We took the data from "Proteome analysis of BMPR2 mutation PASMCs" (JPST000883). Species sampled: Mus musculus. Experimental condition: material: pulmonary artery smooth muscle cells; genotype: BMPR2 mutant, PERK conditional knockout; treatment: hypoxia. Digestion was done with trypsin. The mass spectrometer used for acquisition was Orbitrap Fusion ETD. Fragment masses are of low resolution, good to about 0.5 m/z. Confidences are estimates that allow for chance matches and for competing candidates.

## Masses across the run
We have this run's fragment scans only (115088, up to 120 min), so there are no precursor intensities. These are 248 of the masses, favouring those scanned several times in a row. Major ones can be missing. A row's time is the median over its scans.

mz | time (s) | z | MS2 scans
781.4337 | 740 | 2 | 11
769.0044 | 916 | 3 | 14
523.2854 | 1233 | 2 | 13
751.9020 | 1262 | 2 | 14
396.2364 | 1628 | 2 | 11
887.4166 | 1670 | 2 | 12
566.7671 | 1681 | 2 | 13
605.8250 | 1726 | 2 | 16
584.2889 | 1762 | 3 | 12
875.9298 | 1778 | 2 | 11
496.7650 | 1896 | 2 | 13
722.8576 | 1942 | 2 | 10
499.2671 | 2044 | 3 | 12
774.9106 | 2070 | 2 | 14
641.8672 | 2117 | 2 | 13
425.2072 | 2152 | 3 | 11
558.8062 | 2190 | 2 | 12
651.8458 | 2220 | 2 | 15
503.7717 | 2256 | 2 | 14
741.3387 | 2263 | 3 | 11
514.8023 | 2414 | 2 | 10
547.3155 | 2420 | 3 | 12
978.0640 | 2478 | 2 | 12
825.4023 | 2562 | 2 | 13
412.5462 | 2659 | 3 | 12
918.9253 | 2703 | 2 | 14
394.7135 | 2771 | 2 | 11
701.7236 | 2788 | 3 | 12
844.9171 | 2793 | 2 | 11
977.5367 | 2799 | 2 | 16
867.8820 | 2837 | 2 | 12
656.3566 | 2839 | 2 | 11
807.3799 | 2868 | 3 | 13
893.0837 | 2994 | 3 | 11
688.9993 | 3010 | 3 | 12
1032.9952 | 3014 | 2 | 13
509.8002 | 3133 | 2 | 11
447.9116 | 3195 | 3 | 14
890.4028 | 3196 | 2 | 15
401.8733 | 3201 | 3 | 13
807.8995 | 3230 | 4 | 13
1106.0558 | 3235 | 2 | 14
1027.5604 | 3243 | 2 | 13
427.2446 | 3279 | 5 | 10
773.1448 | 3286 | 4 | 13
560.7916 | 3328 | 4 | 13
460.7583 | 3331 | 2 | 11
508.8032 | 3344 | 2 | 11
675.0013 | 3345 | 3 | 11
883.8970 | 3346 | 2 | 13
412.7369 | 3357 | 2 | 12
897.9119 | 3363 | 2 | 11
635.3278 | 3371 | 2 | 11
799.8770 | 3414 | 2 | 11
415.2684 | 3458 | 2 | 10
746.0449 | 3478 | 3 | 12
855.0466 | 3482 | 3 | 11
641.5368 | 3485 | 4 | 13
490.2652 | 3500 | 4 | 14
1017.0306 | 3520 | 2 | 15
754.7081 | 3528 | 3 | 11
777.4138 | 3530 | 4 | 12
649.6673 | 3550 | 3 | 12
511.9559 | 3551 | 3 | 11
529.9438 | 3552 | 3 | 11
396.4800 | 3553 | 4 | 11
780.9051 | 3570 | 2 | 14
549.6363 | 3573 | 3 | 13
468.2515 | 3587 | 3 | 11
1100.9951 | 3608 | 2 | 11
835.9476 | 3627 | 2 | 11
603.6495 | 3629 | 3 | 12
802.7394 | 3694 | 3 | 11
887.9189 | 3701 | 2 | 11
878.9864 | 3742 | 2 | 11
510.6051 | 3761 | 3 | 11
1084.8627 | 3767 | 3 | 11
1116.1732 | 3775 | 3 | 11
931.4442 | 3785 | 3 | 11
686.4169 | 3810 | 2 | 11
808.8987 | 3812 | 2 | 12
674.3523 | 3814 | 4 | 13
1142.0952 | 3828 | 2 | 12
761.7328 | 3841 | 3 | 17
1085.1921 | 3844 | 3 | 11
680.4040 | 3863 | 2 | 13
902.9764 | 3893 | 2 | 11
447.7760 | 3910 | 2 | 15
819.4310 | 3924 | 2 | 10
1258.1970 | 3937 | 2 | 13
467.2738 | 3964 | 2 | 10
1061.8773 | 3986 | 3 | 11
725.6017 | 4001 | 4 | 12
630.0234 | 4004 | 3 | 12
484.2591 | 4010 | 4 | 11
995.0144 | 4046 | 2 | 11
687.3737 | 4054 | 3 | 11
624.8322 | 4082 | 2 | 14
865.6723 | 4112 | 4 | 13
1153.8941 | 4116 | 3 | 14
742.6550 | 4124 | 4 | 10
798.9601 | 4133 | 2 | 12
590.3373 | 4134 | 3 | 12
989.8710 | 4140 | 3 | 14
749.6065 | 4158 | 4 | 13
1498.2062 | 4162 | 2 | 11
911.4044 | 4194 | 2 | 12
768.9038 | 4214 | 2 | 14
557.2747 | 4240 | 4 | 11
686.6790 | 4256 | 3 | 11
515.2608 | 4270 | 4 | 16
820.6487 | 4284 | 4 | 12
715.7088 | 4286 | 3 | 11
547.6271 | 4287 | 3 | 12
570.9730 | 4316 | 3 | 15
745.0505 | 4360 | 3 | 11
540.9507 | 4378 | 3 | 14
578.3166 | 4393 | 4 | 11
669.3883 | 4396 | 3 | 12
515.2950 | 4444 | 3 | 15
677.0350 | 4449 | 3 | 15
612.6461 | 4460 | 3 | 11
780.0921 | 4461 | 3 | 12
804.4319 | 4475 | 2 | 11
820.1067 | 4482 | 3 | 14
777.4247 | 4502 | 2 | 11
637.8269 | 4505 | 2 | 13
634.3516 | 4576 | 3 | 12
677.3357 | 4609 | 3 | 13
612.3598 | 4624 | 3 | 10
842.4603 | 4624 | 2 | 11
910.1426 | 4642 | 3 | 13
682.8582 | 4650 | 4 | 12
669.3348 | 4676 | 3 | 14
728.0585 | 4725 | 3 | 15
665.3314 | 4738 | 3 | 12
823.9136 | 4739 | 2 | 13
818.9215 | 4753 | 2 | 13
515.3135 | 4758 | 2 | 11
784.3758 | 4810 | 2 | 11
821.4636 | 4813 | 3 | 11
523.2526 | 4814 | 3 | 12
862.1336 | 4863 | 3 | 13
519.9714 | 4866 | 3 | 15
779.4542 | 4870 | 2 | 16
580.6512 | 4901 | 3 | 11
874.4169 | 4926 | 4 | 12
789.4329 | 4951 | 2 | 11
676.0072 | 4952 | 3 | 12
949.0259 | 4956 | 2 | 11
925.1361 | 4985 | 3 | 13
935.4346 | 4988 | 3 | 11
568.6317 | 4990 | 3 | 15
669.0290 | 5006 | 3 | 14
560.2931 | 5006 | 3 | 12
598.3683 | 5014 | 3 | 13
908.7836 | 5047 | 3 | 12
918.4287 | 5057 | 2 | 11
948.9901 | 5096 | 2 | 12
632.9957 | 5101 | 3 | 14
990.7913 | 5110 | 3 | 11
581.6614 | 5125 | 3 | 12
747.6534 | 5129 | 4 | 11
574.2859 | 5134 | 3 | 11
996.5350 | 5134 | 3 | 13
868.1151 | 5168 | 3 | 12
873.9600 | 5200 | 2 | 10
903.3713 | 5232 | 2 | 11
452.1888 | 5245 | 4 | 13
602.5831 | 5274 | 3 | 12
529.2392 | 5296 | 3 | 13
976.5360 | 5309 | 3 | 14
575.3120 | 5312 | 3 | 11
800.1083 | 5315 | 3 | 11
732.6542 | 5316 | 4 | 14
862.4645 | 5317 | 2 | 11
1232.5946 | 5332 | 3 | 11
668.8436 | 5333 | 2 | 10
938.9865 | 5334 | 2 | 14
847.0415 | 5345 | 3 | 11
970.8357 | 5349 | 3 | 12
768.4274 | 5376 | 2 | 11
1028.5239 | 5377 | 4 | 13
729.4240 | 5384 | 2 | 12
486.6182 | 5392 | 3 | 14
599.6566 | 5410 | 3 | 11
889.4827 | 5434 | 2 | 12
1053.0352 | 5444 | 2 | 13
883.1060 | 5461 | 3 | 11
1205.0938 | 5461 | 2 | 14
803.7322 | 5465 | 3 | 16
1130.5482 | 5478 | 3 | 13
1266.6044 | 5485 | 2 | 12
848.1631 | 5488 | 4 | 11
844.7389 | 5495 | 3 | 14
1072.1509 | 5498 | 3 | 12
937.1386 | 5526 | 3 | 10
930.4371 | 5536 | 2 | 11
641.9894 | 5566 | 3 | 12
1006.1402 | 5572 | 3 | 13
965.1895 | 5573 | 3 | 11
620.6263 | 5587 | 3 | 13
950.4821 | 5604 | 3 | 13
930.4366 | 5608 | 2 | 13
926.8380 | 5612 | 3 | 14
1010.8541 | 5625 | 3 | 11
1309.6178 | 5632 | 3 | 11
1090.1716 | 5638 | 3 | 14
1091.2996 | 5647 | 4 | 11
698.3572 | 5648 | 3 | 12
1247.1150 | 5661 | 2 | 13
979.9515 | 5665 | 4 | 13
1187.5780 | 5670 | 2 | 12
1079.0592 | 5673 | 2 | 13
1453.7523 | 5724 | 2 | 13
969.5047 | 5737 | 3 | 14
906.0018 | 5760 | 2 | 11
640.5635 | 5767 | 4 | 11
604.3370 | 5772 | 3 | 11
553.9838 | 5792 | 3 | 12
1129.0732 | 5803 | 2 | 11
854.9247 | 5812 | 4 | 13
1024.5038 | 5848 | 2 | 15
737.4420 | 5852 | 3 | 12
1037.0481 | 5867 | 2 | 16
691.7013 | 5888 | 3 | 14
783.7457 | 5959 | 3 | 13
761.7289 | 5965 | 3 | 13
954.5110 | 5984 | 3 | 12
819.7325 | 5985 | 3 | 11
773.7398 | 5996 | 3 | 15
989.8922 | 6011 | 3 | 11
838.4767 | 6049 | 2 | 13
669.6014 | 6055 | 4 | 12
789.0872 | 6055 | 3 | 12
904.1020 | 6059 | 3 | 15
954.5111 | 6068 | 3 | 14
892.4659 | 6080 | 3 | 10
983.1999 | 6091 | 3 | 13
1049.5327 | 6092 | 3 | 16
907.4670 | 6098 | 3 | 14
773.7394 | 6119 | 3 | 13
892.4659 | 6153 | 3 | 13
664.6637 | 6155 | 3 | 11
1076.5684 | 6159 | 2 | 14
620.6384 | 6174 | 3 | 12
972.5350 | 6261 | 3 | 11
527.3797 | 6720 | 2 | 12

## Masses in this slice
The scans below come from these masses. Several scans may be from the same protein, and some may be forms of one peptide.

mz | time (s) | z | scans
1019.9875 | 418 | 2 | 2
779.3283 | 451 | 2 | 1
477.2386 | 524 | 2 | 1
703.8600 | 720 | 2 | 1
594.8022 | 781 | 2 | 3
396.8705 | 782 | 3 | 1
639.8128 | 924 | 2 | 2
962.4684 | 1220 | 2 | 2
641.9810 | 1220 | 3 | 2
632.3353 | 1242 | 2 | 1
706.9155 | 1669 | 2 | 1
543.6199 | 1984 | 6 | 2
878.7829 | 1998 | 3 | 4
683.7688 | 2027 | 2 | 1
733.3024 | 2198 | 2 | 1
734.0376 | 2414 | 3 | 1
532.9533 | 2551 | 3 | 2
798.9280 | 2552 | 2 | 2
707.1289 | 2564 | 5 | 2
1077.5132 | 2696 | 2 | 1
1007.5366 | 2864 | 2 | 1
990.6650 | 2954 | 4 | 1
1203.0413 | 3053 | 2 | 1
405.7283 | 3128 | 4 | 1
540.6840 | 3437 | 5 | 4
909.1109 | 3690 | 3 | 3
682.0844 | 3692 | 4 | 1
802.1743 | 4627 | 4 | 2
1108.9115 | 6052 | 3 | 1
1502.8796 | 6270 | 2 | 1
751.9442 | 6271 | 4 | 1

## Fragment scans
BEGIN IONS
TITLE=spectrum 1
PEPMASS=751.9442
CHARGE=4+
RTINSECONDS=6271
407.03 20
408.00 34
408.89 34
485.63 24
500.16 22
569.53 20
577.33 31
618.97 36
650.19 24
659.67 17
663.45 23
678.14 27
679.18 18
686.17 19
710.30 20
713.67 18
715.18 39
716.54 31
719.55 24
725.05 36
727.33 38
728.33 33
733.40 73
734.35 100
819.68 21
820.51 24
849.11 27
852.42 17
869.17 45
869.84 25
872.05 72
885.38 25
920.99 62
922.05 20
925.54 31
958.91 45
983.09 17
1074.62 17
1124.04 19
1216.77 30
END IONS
Candidates, best first:
- DNVTSPLPSLLVVIAAIFIGFFLGKFIL | 60%
- other | 40%
From: Vesicle-associated membrane protein-associated protein A (Vapa, Q9WV55), if the peptide is right
Peak labels:
500.16  b5-NH3
577.33  y5
710.30  b7-NH3
725.05  b14^2
727.33  b7
820.51  y7-NH3
852.42  b17^2
885.38  y16^2

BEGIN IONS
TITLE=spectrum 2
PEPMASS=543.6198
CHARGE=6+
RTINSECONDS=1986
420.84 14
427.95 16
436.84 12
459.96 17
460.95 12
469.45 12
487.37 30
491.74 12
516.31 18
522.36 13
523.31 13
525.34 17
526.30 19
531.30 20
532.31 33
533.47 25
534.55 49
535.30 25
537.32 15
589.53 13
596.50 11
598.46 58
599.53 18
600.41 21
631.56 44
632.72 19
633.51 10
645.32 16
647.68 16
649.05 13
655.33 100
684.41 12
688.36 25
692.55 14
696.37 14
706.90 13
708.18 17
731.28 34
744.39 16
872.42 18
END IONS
Candidates, best first:
- KRPEVTEPEEVASEEKLHKPPVDVGVDSR | 90%
From: Monocarboxylate transporter 4 (Slc16a3, P57787)
Peak labels:
420.84  b7^2
469.45  b8^2
598.46  b10^2
631.56  y17^3
655.33  y18^3
731.28  y20^3

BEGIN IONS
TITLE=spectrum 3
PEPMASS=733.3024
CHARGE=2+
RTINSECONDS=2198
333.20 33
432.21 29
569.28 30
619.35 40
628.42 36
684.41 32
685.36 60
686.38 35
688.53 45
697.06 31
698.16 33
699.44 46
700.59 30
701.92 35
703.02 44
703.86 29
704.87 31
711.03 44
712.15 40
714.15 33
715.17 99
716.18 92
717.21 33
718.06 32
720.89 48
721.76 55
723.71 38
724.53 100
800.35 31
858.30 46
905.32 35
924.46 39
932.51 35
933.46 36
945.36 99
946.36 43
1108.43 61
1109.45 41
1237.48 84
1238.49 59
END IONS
Candidates, best first:
- VEEYSC[Carbamidomethyl]EFGSMK | 99%
From: Solute carrier family 25 member 3 (Slc25a3, Q8VEM8)
Peak labels:
569.28  y5
619.35  y10^2
698.16  y6
724.53  precursor-H2O^2
858.30  y7
945.36  y8
946.36  y8 iso1
1108.43  y9
1109.45  y9 iso1
1237.48  y10
1238.49  y10 iso1

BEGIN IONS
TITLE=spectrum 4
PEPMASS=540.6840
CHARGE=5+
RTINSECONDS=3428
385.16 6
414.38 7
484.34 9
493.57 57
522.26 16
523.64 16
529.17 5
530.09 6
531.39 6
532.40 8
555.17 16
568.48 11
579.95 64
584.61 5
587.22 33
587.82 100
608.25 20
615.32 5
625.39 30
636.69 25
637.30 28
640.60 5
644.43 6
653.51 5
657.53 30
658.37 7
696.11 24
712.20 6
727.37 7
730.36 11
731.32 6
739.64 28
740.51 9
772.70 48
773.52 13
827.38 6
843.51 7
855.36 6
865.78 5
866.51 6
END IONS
Candidates, best first:
- GVDIVMDPLGGSDTAKGYHLLKPMGK | 90%
From: Synaptic vesicle membrane protein VAT-1 homolog (Vat1, Q62465)
Peak labels:
385.16  b4
484.34  b5
568.48  y16^3
615.32  b6
625.39  y18^3
636.69  y11^2
657.53  y19^3
730.36  b7
731.32  b7 iso1
739.64  y21^3
772.70  y22^3
827.38  b8

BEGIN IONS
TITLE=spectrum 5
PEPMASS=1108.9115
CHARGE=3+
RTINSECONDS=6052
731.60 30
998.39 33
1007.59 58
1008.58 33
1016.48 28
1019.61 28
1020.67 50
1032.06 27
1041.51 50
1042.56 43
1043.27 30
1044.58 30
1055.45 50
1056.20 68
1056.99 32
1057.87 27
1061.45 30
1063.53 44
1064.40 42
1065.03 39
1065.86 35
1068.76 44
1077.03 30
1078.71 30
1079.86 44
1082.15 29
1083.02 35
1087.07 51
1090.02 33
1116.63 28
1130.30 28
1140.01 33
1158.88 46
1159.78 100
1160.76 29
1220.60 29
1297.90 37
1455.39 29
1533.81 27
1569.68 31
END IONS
Candidates, best first:
- LGGGMPGLGQGPPTDAPAVDTAEQVYISSLALLK with an M+1 precursor | 50%
- other | 50%
From: 26S proteasome non-ATPase regulatory subunit 14 (Psmd14, O35593), if the peptide is right
Peak labels:
731.60  y7
1007.59  y9
1008.58  y9 iso1
1158.88  b25^2
1220.60  b14

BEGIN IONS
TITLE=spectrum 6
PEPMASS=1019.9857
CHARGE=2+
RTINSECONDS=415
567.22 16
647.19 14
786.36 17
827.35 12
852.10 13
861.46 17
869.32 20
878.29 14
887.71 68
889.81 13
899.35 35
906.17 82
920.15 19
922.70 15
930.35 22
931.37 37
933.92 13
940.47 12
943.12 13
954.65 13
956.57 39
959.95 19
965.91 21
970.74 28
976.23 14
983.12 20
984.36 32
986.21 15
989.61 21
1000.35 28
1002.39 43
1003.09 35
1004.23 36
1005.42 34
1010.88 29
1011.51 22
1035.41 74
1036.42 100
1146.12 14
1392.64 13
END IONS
Candidates, best first:
- KHHEDEIDHHSKEIER | 90%
From: ATPase inhibitor, mitochondrial (Atp5if1, O35143)
Peak labels:
647.19  b5
861.46  a7
887.71  y14^2
1004.23  b8
1010.88  precursor-H2O^2
1035.41  y8
1392.64  y11

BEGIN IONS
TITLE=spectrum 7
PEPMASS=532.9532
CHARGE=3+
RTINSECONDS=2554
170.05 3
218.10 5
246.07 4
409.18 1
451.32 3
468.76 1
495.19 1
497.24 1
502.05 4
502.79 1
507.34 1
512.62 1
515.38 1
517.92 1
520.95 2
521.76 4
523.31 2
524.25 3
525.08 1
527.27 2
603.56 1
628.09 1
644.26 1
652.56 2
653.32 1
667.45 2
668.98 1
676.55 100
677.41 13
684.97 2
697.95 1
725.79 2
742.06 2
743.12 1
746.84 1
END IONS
Candidates, best first:
- NMPFLKVDKDYVK | 99%
From: Sphingosine-1-phosphate lyase 1 (Sgpl1, Q8R0X7)
Peak labels:
218.10  a2
524.25  y4
525.08  y4 iso1
527.27  precursor-H2O^3
676.55  y11^2 or b11^2
742.06  y12^2

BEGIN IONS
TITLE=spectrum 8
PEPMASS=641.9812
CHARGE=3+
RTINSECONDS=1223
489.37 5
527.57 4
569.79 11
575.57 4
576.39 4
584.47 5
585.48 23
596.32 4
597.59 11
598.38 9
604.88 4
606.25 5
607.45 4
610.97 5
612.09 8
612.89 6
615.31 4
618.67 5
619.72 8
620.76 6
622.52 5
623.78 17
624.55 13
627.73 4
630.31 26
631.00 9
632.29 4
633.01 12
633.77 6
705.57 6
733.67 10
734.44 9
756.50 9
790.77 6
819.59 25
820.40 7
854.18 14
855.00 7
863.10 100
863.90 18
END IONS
Candidates, best first:
- AQSGNGSQPLLQTAHDSGR | 90%
From: Protein sprouty homolog 2 (Spry2, Q9QXV8)
Peak labels:
633.01  b13-H2O^2
705.57  y13^2
819.59  y16^2
863.10  y17^2

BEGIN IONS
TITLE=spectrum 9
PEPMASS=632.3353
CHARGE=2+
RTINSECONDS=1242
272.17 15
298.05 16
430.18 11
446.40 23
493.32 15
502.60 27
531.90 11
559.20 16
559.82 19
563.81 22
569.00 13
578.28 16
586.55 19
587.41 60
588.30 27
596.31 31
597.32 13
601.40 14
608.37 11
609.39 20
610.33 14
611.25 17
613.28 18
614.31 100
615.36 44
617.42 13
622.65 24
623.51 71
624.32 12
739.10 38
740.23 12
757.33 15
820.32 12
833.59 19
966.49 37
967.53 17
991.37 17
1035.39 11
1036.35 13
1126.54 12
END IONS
Candidates, best first:
- HC[Carbamidomethyl]SQLGAHLLK | 98%
From: C-type lectin domain family 7 member A (Clec7a, Q6QLQ4)
Peak labels:
298.05  b2
446.40  b8^2
493.32  y4-NH3
563.81  y10^2
608.37  b5-H2O
609.39  b5-NH3
623.51  precursor-H2O^2
966.49  y9
967.53  y9 iso1
1126.54  y10

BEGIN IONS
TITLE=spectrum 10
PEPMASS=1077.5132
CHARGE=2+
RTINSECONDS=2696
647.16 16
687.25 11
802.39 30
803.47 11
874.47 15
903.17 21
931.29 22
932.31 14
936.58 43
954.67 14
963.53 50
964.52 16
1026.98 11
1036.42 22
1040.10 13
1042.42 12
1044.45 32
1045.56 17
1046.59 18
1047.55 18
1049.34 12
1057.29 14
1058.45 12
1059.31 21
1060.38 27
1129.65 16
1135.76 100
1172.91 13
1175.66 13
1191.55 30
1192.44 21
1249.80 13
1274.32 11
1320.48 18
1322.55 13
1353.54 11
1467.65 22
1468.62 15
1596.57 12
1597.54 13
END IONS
Candidates, best first:
- IDNSKEFEFIESQTSSHR | 90%
From: C-type lectin domain family 7 member A (Clec7a, Q6QLQ4)
Peak labels:
687.25  b6
802.39  y7
803.47  y7 iso1
931.29  y8
932.31  y8 iso1
963.53  y16^2 or b8
1044.45  y9
1045.56  y9 iso1
1191.55  y10
1192.44  y10 iso1
1320.48  y11
1467.65  y12
1468.62  y12 iso1
1596.57  y13
1597.54  y13 iso1

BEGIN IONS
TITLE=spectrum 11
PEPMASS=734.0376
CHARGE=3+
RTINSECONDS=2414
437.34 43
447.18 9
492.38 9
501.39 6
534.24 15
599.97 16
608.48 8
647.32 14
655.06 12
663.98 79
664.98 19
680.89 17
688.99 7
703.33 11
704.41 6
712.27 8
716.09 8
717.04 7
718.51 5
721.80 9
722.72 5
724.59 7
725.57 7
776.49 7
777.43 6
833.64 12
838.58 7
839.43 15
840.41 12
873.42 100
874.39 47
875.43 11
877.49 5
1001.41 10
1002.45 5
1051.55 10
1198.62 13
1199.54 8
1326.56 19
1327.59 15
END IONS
Candidates, best first:
- VGVKPVGSDPDFQPELSGAGSR with an M+1 precursor | 90%
From: Thioredoxin-like protein 1 (Txnl1, Q8CDN6)
Peak labels:
437.34  y9^2
447.18  y5
501.39  y10^2
534.24  y6
599.97  b12^2
647.32  y7
655.06  b13-H2O^2
663.98  b13^2
680.89  y13^2
703.33  b14-H2O^2
712.27  b14^2
724.59  b8
776.49  y8
833.64  b16^2
839.43  b9
873.42  y9
874.39  y9 iso1
1001.41  y10
1002.45  y10 iso1
1051.55  b11
1198.62  b12
1199.54  b12 iso1
1326.56  b13
1327.59  b13 iso1

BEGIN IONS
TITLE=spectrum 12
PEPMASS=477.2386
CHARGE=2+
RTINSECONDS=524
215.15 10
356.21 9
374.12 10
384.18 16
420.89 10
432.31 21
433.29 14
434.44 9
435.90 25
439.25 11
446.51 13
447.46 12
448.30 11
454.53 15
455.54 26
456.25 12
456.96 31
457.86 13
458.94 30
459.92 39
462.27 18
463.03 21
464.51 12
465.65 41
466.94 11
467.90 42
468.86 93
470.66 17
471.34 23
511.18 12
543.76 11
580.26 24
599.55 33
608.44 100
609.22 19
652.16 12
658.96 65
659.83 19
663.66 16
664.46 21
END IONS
Candidates, best first:
- WGAQHAGAR | 90%
From: Predicted gene 20431 (Gm20431, E9PY39)
Peak labels:
374.12  y4
467.90  precursor-H2O^2
511.18  y5
580.26  b5

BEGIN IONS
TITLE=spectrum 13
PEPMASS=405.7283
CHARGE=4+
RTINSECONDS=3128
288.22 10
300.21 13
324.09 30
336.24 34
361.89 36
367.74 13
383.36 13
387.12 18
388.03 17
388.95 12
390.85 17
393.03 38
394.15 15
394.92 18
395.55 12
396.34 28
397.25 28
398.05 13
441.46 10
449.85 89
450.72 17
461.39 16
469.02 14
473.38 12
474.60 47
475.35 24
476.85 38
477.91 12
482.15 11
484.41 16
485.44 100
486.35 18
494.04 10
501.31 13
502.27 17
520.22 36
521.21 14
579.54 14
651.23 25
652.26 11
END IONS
Candidates, best first:
- VVTYGMANLLTGPKR | 99%
From: Synaptic vesicle membrane protein VAT-1 homolog (Vat1, Q62465)
Peak labels:
300.21  b3
324.09  y9^3
336.24  y6^2
361.89  b7^2
393.03  y7^2
449.85  y8^2
475.35  b9^2
485.44  y9^2
520.22  b5
521.21  b5 iso1
579.54  y11^2
651.23  b6
652.26  b6 iso1

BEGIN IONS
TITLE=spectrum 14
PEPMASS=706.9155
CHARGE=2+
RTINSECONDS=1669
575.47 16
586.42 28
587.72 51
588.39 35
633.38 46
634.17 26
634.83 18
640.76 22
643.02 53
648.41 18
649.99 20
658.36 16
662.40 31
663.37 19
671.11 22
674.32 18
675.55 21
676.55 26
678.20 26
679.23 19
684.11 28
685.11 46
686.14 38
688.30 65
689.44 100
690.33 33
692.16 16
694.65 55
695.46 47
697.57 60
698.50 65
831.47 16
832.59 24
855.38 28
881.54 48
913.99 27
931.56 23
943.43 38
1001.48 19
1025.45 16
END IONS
Candidates, best first:
- KIIDNVRGELQK | 90%
From: Cytoplasmic dynein 1 heavy chain 1 (Dync1h1, Q9JHU4)
Peak labels:
586.42  y10^2
643.02  y11^2
697.57  precursor-H2O^2
943.43  y8
1025.45  b9

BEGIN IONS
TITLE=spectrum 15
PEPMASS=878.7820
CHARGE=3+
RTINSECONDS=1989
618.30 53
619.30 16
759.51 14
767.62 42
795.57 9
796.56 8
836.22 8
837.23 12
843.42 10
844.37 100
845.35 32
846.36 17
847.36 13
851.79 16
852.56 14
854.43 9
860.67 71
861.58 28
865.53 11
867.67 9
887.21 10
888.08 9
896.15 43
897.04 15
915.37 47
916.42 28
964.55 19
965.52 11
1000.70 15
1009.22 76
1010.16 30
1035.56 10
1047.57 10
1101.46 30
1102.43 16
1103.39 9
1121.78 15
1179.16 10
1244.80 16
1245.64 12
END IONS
Candidates, best first:
- VLRPQVTAVAQQNQGEAPEPQDMK | 90%
From: Cytoplasmic dynein 1 heavy chain 1 (Dync1h1, Q9JHU4)
Peak labels:
618.30  y5
619.30  y5 iso1
767.62  b14^2
844.37  y7
845.35  y7 iso1
860.67  b16^2
865.53  b8
896.15  b17^2
915.37  y8
916.42  y8 iso1
964.55  b9
965.52  b9 iso1
1009.22  b19^2
1035.56  b10
1101.46  y10
1102.43  y10 iso1
1121.78  b21^2
1179.16  b22^2
1244.80  b23^2

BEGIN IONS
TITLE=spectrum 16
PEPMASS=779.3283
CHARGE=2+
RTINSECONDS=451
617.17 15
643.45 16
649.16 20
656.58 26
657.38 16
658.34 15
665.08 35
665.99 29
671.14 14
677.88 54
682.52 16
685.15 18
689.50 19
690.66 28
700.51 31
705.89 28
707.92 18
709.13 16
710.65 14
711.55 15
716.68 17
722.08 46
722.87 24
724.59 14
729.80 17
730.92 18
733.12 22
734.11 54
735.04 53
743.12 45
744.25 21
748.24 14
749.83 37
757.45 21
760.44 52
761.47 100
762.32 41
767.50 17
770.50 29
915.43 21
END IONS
Candidates, best first:
- SGVC[Carbamidomethyl]TC[Carbamidomethyl]AHGC[Carbamidomethyl]VHGR | 60%
- other | 40%
From: E3 ubiquitin-protein ligase RNFT1 (Rnft1, Q9DCN7), if the peptide is right
Peak labels:
665.08  b6
685.15  y6
770.50  precursor-H2O^2

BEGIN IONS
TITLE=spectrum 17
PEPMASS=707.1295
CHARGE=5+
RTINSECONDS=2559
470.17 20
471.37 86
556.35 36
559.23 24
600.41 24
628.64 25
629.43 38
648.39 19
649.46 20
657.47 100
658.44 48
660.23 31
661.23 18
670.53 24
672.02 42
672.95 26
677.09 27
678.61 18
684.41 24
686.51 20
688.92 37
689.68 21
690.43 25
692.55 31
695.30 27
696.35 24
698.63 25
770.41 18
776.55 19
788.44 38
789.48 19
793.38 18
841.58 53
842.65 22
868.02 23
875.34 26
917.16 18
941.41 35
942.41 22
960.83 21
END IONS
Candidates, best first:
- [Acetyl]-AESSAATQSPSVSSSSSGAEPSALGGGGGSPGAC[Carbamidomethyl]PALGAK | 90%
From: Reticulon-3 (Rtn3, Q9ES97)
Peak labels:
470.17  b5-H2O
471.37  y10^2
556.35  y6
559.23  b6
600.41  y14^2
657.47  y16^2
660.23  b7
770.41  y8-NH3
788.44  b8
789.48  b8 iso1
841.58  y20^2
875.34  b9
941.41  y10 or y22^2

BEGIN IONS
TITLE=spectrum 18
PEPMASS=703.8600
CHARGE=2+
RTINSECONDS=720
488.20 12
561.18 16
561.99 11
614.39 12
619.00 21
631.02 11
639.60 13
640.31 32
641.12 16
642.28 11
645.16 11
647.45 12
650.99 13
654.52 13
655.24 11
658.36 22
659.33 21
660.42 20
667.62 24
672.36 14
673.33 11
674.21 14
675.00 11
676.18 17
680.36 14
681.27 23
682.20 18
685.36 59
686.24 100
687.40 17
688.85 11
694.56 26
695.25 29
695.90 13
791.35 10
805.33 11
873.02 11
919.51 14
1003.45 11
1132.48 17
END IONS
Candidates, best first:
- VADAMKQMQEKK | 99%
From: Synaptic vesicle membrane protein VAT-1 homolog (Vat1, Q62465)
Peak labels:
488.20  b5
619.00  y10^2
654.52  y11^2
791.35  y6
919.51  y7
1003.45  b9
1132.48  b10

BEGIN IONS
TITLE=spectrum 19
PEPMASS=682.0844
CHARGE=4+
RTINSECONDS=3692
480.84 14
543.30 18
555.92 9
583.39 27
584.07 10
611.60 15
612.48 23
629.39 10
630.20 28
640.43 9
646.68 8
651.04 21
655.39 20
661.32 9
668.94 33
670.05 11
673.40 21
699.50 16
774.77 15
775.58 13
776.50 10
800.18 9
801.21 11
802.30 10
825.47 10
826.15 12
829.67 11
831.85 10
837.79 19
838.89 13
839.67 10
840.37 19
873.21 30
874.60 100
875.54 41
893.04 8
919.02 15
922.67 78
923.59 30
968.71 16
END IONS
Candidates, best first:
- NTAMLVC[Carbamidomethyl]STPQFPHGVMDPVPEVAK | 90%
From: Sphingosine-1-phosphate lyase 1 (Sgpl1, Q8R0X7)
Peak labels:
543.30  y5
630.20  b6
826.15  y15^2
874.60  y16^2
968.71  y18^2

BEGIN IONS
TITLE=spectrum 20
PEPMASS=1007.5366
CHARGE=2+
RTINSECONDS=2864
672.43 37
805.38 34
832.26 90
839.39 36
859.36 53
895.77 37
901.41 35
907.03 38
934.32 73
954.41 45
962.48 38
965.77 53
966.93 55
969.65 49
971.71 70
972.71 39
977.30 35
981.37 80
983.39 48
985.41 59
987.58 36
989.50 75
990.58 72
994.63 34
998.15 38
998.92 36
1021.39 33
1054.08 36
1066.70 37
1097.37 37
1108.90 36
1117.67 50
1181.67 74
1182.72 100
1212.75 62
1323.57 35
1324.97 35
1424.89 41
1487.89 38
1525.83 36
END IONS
Candidates, best first:
- TSHYTNGAPLAVEPTLTIK with an M+1 precursor | 60%
- other | 40%
From: Isoform B0 of Neuropilin-2 (Nrp2, O35375-5), if the peptide is right
Peak labels:
672.43  y6
832.26  b8
971.71  y9
972.71  y9 iso1
998.15  precursor-H2O^2
1181.67  y11
1212.75  b12

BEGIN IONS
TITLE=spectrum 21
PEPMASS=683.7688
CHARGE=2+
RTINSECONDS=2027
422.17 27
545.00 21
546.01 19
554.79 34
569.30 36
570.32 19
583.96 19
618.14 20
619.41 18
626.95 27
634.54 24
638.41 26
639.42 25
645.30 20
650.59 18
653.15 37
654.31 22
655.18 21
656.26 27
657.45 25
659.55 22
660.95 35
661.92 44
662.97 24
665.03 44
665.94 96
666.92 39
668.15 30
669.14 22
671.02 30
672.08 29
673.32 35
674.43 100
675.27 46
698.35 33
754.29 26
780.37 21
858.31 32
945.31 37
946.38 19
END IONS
Against scan 3, the neutral mass is about 99.07 Da lighter. Recurring here: scan 3's y5, y6, y7 and y10^2.
Candidates, best first:
- EEYSC[Carbamidomethyl]EFGSMK | 99%
From: Solute carrier family 25 member 3 (Slc25a3, Q8VEM8)
Peak labels:
422.17  b3 or y4
554.79  y9^2
569.30  y5
619.41  y10^2
674.43  precursor-H2O^2
698.35  y6
858.31  y7
945.31  y8 or b7

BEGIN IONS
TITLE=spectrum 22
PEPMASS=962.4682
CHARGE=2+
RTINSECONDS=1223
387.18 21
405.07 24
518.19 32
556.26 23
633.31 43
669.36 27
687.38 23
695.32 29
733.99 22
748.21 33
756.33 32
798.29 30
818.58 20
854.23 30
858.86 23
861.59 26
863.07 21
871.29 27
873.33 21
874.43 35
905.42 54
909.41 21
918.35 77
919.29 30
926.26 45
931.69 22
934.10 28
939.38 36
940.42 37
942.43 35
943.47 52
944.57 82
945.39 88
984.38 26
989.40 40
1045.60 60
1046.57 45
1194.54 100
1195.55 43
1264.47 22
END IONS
Candidates, best first:
- AQSGNGSQPLLQTAHDSGR | 90%
From: Protein sprouty homolog 2 (Spry2, Q9QXV8)
Peak labels:
733.99  y14^2
854.23  y8-NH3 or y17-H2O^2
863.07  y17^2
871.29  y8
940.42  b10
984.38  y9
1194.54  y11
1195.55  y11 iso1
1264.47  b13-H2O

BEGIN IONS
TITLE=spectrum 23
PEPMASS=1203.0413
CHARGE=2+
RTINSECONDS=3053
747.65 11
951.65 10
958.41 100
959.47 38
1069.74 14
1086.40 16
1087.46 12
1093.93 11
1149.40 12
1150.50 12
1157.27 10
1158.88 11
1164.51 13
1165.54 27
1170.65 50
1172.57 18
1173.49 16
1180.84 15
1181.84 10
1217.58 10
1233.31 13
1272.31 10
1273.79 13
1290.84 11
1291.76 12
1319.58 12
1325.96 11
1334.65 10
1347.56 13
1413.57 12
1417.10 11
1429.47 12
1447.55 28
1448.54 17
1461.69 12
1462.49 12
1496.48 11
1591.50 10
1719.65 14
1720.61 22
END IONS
Candidates, best first:
- LEATSAIEEDEMQPYASYTEK | 90%
From: Cell surface glycoprotein CD200 receptor 1 (Cd200r1, Q9ES57)
Peak labels:
958.41  y8
959.47  y8 iso1
1086.40  y9
1087.46  y9 iso1
1217.58  y10
1319.58  b12
1447.55  b13
1448.54  b13 iso1
1461.69  y12
1462.49  y12 iso1
1719.65  y14

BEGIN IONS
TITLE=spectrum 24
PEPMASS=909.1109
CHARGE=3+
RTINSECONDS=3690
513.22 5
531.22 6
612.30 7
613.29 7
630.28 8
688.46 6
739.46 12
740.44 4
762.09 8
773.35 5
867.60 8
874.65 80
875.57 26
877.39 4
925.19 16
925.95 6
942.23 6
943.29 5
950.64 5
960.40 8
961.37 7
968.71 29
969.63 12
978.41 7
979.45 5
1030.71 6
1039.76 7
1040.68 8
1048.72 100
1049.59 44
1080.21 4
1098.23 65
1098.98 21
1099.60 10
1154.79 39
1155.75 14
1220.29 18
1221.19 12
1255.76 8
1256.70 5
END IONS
Same neutral mass as scan 19, at another charge and at about the same time. The peaks in common include scan 19's b6, y16^2 and y18^2.
Candidates, best first:
- NTAMLVC[Carbamidomethyl]STPQFPHGVMDPVPEVAK | 90%
From: Sphingosine-1-phosphate lyase 1 (Sgpl1, Q8R0X7)
Peak labels:
513.22  b5-H2O
531.22  b5
612.30  b6-H2O
630.28  b6
688.46  y13^2
739.46  y7
740.44  y7 iso1
762.09  y14^2
773.35  b7-NH3
874.65  y16^2
877.39  b8
925.19  y17^2
960.40  b9-H2O
968.71  y18^2
978.41  b9
979.45  b9 iso1
1048.72  y19^2
1098.23  y20^2
1154.79  y21^2
1220.29  y22^2
1255.76  y23^2

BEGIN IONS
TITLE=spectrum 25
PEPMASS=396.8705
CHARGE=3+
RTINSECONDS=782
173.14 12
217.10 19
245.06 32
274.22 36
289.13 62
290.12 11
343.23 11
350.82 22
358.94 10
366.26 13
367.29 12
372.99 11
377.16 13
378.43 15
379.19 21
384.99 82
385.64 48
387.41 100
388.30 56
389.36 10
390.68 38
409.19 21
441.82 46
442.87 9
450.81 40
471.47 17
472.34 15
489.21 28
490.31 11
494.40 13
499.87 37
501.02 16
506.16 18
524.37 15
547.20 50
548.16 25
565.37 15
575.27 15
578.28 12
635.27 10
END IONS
Candidates, best first:
- ATAQEAQSLGGR | 90%
From: Dehydrogenase/reductase SDR family member 1 (Dhrs1, Q99L04)
Peak labels:
173.14  b2
245.06  y5^2
289.13  y3
350.82  b7^2
409.19  y8^2
441.82  b9-H2O^2
450.81  b9^2
489.21  y5
490.31  y5 iso1

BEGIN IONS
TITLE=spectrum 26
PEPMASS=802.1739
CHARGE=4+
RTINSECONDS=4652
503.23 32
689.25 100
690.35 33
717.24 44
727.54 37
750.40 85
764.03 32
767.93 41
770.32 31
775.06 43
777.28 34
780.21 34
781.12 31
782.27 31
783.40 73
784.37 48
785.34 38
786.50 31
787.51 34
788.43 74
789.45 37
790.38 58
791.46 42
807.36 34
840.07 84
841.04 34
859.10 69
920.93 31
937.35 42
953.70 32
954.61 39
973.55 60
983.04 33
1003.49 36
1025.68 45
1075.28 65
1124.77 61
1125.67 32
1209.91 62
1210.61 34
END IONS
Candidates, best first:
- QGLYDRLPPLPVTPGMEGAGVVVAVGEGVGDR | 60%
- other | 40%
From: Synaptic vesicle membrane protein VAT-1 homolog (Vat1, Q62465), if the peptide is right
Peak labels:
503.23  y5
689.25  y7
690.35  y7 iso1
788.43  y8
789.45  y8 iso1
1025.68  b20^2
1075.28  b21^2
1124.77  b22^2
1209.91  b24^2

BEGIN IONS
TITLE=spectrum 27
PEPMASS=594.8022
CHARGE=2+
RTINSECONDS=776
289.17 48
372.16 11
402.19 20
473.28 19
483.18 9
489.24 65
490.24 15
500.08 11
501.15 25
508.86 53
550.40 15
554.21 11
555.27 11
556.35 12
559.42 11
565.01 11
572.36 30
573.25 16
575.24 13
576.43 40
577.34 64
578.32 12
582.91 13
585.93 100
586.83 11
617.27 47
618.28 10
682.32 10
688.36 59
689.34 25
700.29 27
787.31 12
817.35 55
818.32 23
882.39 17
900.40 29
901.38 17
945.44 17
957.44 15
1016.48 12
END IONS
Candidates, best first:
- ATAQEAQSLGGR | 99%
From: Dehydrogenase/reductase SDR family member 1 (Dhrs1, Q99L04)
Peak labels:
289.17  y3
372.16  b4
402.19  y4
473.28  y9^2 or a5
483.18  b5-H2O
489.24  y5
490.24  y5 iso1
501.15  b5
508.86  y10^2
554.21  b6-H2O
559.42  y11^2
572.36  b6
585.93  precursor-H2O^2
617.27  y6
618.28  y6 iso1
682.32  b7-H2O
688.36  y7
689.34  y7 iso1
700.29  b7
787.31  b8
817.35  y8
818.32  y8 iso1
882.39  b9-H2O
900.40  b9
901.38  b9 iso1
945.44  y9
957.44  b10
1016.48  y10

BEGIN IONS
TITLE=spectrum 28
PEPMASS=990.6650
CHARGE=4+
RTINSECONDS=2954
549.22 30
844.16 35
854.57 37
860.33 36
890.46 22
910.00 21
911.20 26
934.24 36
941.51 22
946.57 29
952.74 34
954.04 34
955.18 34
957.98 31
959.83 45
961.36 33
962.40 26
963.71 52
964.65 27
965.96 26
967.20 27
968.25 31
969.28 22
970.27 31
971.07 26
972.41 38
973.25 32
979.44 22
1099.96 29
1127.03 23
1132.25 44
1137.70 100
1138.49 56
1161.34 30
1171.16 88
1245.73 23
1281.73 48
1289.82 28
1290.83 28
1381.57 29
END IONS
Candidates, best first:
- EFVC[Carbamidomethyl]SGHQSFMAPSC[Carbamidomethyl]SVLHC[Carbamidomethyl]PAAC[Carbamidomethyl]TC[Carbamidomethyl]SNNIVDC[Carbamidomethyl]R with an M+1 precursor | 85%
- other | 15%
From: Slit homolog 2 protein (Slit2, Q9R1B9)
Peak labels:
549.22  y4
860.33  y22^3
890.46  y7
941.51  b25^3
1099.96  b29^3
1137.70  y9 or b30^3
1161.34  b20^2 or b10-H2O
1245.73  b22^2
1289.82  y22^2

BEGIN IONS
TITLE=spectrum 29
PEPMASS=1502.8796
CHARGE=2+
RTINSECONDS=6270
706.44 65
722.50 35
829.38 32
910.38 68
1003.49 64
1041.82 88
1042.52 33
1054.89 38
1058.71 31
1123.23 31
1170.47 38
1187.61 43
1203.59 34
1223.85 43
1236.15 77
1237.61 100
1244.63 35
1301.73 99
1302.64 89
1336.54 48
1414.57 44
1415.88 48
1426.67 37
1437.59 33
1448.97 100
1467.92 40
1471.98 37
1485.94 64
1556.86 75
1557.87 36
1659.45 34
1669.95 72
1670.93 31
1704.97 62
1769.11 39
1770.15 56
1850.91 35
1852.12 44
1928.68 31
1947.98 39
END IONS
Candidates, best first:
- DNVTSPLPSLLVVIAAIFIGFFLGKFIL | 90%
From: Vesicle-associated membrane protein-associated protein A (Vapa, Q9WV55)
Peak labels:
1041.82  y9
1301.73  y11
1302.64  y11 iso1
1448.97  b14
1467.92  y13-H2O
1485.94  y13
1556.86  y14
1557.87  y14 iso1
1669.95  y15
1670.93  y15 iso1
1769.11  y16
1850.91  b18

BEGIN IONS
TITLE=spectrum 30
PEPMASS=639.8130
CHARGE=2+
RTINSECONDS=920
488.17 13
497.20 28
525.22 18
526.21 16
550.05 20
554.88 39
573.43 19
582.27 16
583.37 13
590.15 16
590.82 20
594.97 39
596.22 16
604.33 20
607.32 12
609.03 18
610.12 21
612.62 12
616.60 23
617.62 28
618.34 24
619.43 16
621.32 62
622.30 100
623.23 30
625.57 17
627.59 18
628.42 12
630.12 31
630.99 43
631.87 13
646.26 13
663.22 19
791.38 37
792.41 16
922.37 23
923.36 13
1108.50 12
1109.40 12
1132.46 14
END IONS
Compared with scan 18, the neutral mass is about 128.09 Da lighter. The peaks in common include that scan's b5 and b10. Shifted by that mass, divided by the ion's charge: that scan's y6 to 663.22 (y5 here), y7 to 791.38 (y6 here), y10^2 to 554.88 (y9^2 here).
Candidates, best first:
- VADAMKQMQEK | 99%
From: Synaptic vesicle membrane protein VAT-1 homolog (Vat1, Q62465)
Peak labels:
488.17  b5
497.20  y8^2
554.88  y9^2
630.99  precursor-H2O^2
646.26  y5-NH3
663.22  y5
791.38  y6
792.41  y6 iso1
922.37  y7
923.36  y7 iso1
1108.50  y9
1132.46  b10

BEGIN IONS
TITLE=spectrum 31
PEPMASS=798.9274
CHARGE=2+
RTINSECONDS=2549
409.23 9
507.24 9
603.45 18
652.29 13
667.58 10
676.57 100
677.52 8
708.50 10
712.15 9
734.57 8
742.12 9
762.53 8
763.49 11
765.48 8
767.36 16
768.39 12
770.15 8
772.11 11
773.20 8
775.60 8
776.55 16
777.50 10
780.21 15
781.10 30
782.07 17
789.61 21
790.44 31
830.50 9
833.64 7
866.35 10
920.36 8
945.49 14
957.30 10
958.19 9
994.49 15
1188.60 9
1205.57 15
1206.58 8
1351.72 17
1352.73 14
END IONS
Candidates, best first:
- NMPFLKVDKDYVK | 99%
From: Sphingosine-1-phosphate lyase 1 (Sgpl1, Q8R0X7)
Peak labels:
409.23  y3
507.24  y4-NH3
652.29  y5
676.57  y11^2 or b11^2
742.12  y12^2
767.36  y6
830.50  b7
866.35  y7
945.49  b8
994.49  y8
1188.60  b10
1351.72  y11
1352.73  y11 iso1

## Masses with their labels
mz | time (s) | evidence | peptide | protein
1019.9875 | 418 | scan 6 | KHHEDEIDHHSKEIER | Atp5if1
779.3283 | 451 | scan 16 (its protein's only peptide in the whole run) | SGVC[Carbamidomethyl]TC[Carbamidomethyl]AHGC[Carbamidomethyl]VHGR (uncertain) | Rnft1, if the peptide is right (rests on one peptide)
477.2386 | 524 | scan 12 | WGAQHAGAR | Predicted gene 20431 (E9PY39)
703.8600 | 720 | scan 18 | VADAMKQMQEKK | Vat1
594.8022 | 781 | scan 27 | ATAQEAQSLGGR | Dhrs1
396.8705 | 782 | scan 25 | ATAQEAQSLGGR | Dhrs1
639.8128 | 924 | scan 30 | VADAMKQMQEK | Vat1
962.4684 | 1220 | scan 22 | AQSGNGSQPLLQTAHDSGR | Spry2
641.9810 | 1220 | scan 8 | AQSGNGSQPLLQTAHDSGR | Spry2
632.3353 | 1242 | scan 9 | HC[Carbamidomethyl]SQLGAHLLK | Clec7a
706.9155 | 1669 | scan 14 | KIIDNVRGELQK | Dync1h1
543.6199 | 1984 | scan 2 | KRPEVTEPEEVASEEKLHKPPVDVGVDSR | Slc16a3
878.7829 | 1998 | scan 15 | VLRPQVTAVAQQNQGEAPEPQDMK | Dync1h1
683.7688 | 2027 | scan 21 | EEYSC[Carbamidomethyl]EFGSMK | Slc25a3
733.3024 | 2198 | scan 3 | VEEYSC[Carbamidomethyl]EFGSMK | Slc25a3
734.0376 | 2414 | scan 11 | VGVKPVGSDPDFQPELSGAGSR with an M+1 precursor | Txnl1
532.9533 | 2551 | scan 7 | NMPFLKVDKDYVK | Sgpl1
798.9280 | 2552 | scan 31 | NMPFLKVDKDYVK | Sgpl1
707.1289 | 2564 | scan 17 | [Acetyl]-AESSAATQSPSVSSSSSGAEPSALGGGGGSPGAC[Carbamidomethyl]PALGAK | Rtn3
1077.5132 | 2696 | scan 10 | IDNSKEFEFIESQTSSHR | Clec7a
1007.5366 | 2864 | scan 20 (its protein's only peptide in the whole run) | TSHYTNGAPLAVEPTLTIK with an M+1 precursor (uncertain) | Nrp2, if the peptide is right (rests on one peptide)
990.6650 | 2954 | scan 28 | EFVC[Carbamidomethyl]SGHQSFMAPSC[Carbamidomethyl]SVLHC[Carbamidomethyl]PAAC[Carbamidomethyl]TC[Carbamidomethyl]SNNIVDC[Carbamidomethyl]R with an M+1 precursor | Slit2
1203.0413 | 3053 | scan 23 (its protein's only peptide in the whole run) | LEATSAIEEDEMQPYASYTEK | Cd200r1 (rests on one peptide)
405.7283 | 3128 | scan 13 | VVTYGMANLLTGPKR | Vat1
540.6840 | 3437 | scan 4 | GVDIVMDPLGGSDTAKGYHLLKPMGK | Vat1
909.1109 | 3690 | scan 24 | NTAMLVC[Carbamidomethyl]STPQFPHGVMDPVPEVAK | Sgpl1
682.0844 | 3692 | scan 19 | NTAMLVC[Carbamidomethyl]STPQFPHGVMDPVPEVAK | Sgpl1
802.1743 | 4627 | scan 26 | QGLYDRLPPLPVTPGMEGAGVVVAVGEGVGDR (uncertain) | Vat1, if the peptide is right
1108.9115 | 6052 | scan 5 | LGGGMPGLGQGPPTDAPAVDTAEQVYISSLALLK with an M+1 precursor (only a guess) | Psmd14, if the peptide is right
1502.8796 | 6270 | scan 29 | DNVTSPLPSLLVVIAAIFIGFFLGKFIL | Vapa
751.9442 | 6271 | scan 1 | DNVTSPLPSLLVVIAAIFIGFFLGKFIL (uncertain) | Vapa, if the peptide is right

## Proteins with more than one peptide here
- Scans 3 and 21: 2 peptides of Solute carrier family 25 member 3 (Slc25a3, Q8VEM8). These scans cover residues 47-58 of its 357 residues.
- Scans 4, 13, 18 and 30: 4 peptides of Synaptic vesicle membrane protein VAT-1 homolog (Vat1, Q62465). These scans cover residues 269-309 and 380-391 of its 406 residues. Scan 26 may belong here too.
- Scans 7, 19, 24 and 31: 2 peptides of Sphingosine-1-phosphate lyase 1 (Sgpl1, Q8R0X7). These scans cover residues 102-114 and 279-303 of its 568 residues.
- Scans 9 and 10: 2 peptides of C-type lectin domain family 7 member A (Clec7a, Q6QLQ4). These scans cover residues 146-174 of its 244 residues.
- Scans 14 and 15: 2 peptides of Cytoplasmic dynein 1 heavy chain 1 (Dync1h1, Q9JHU4). These scans cover residues 481-504 and 2284-2295 of its 4644 residues.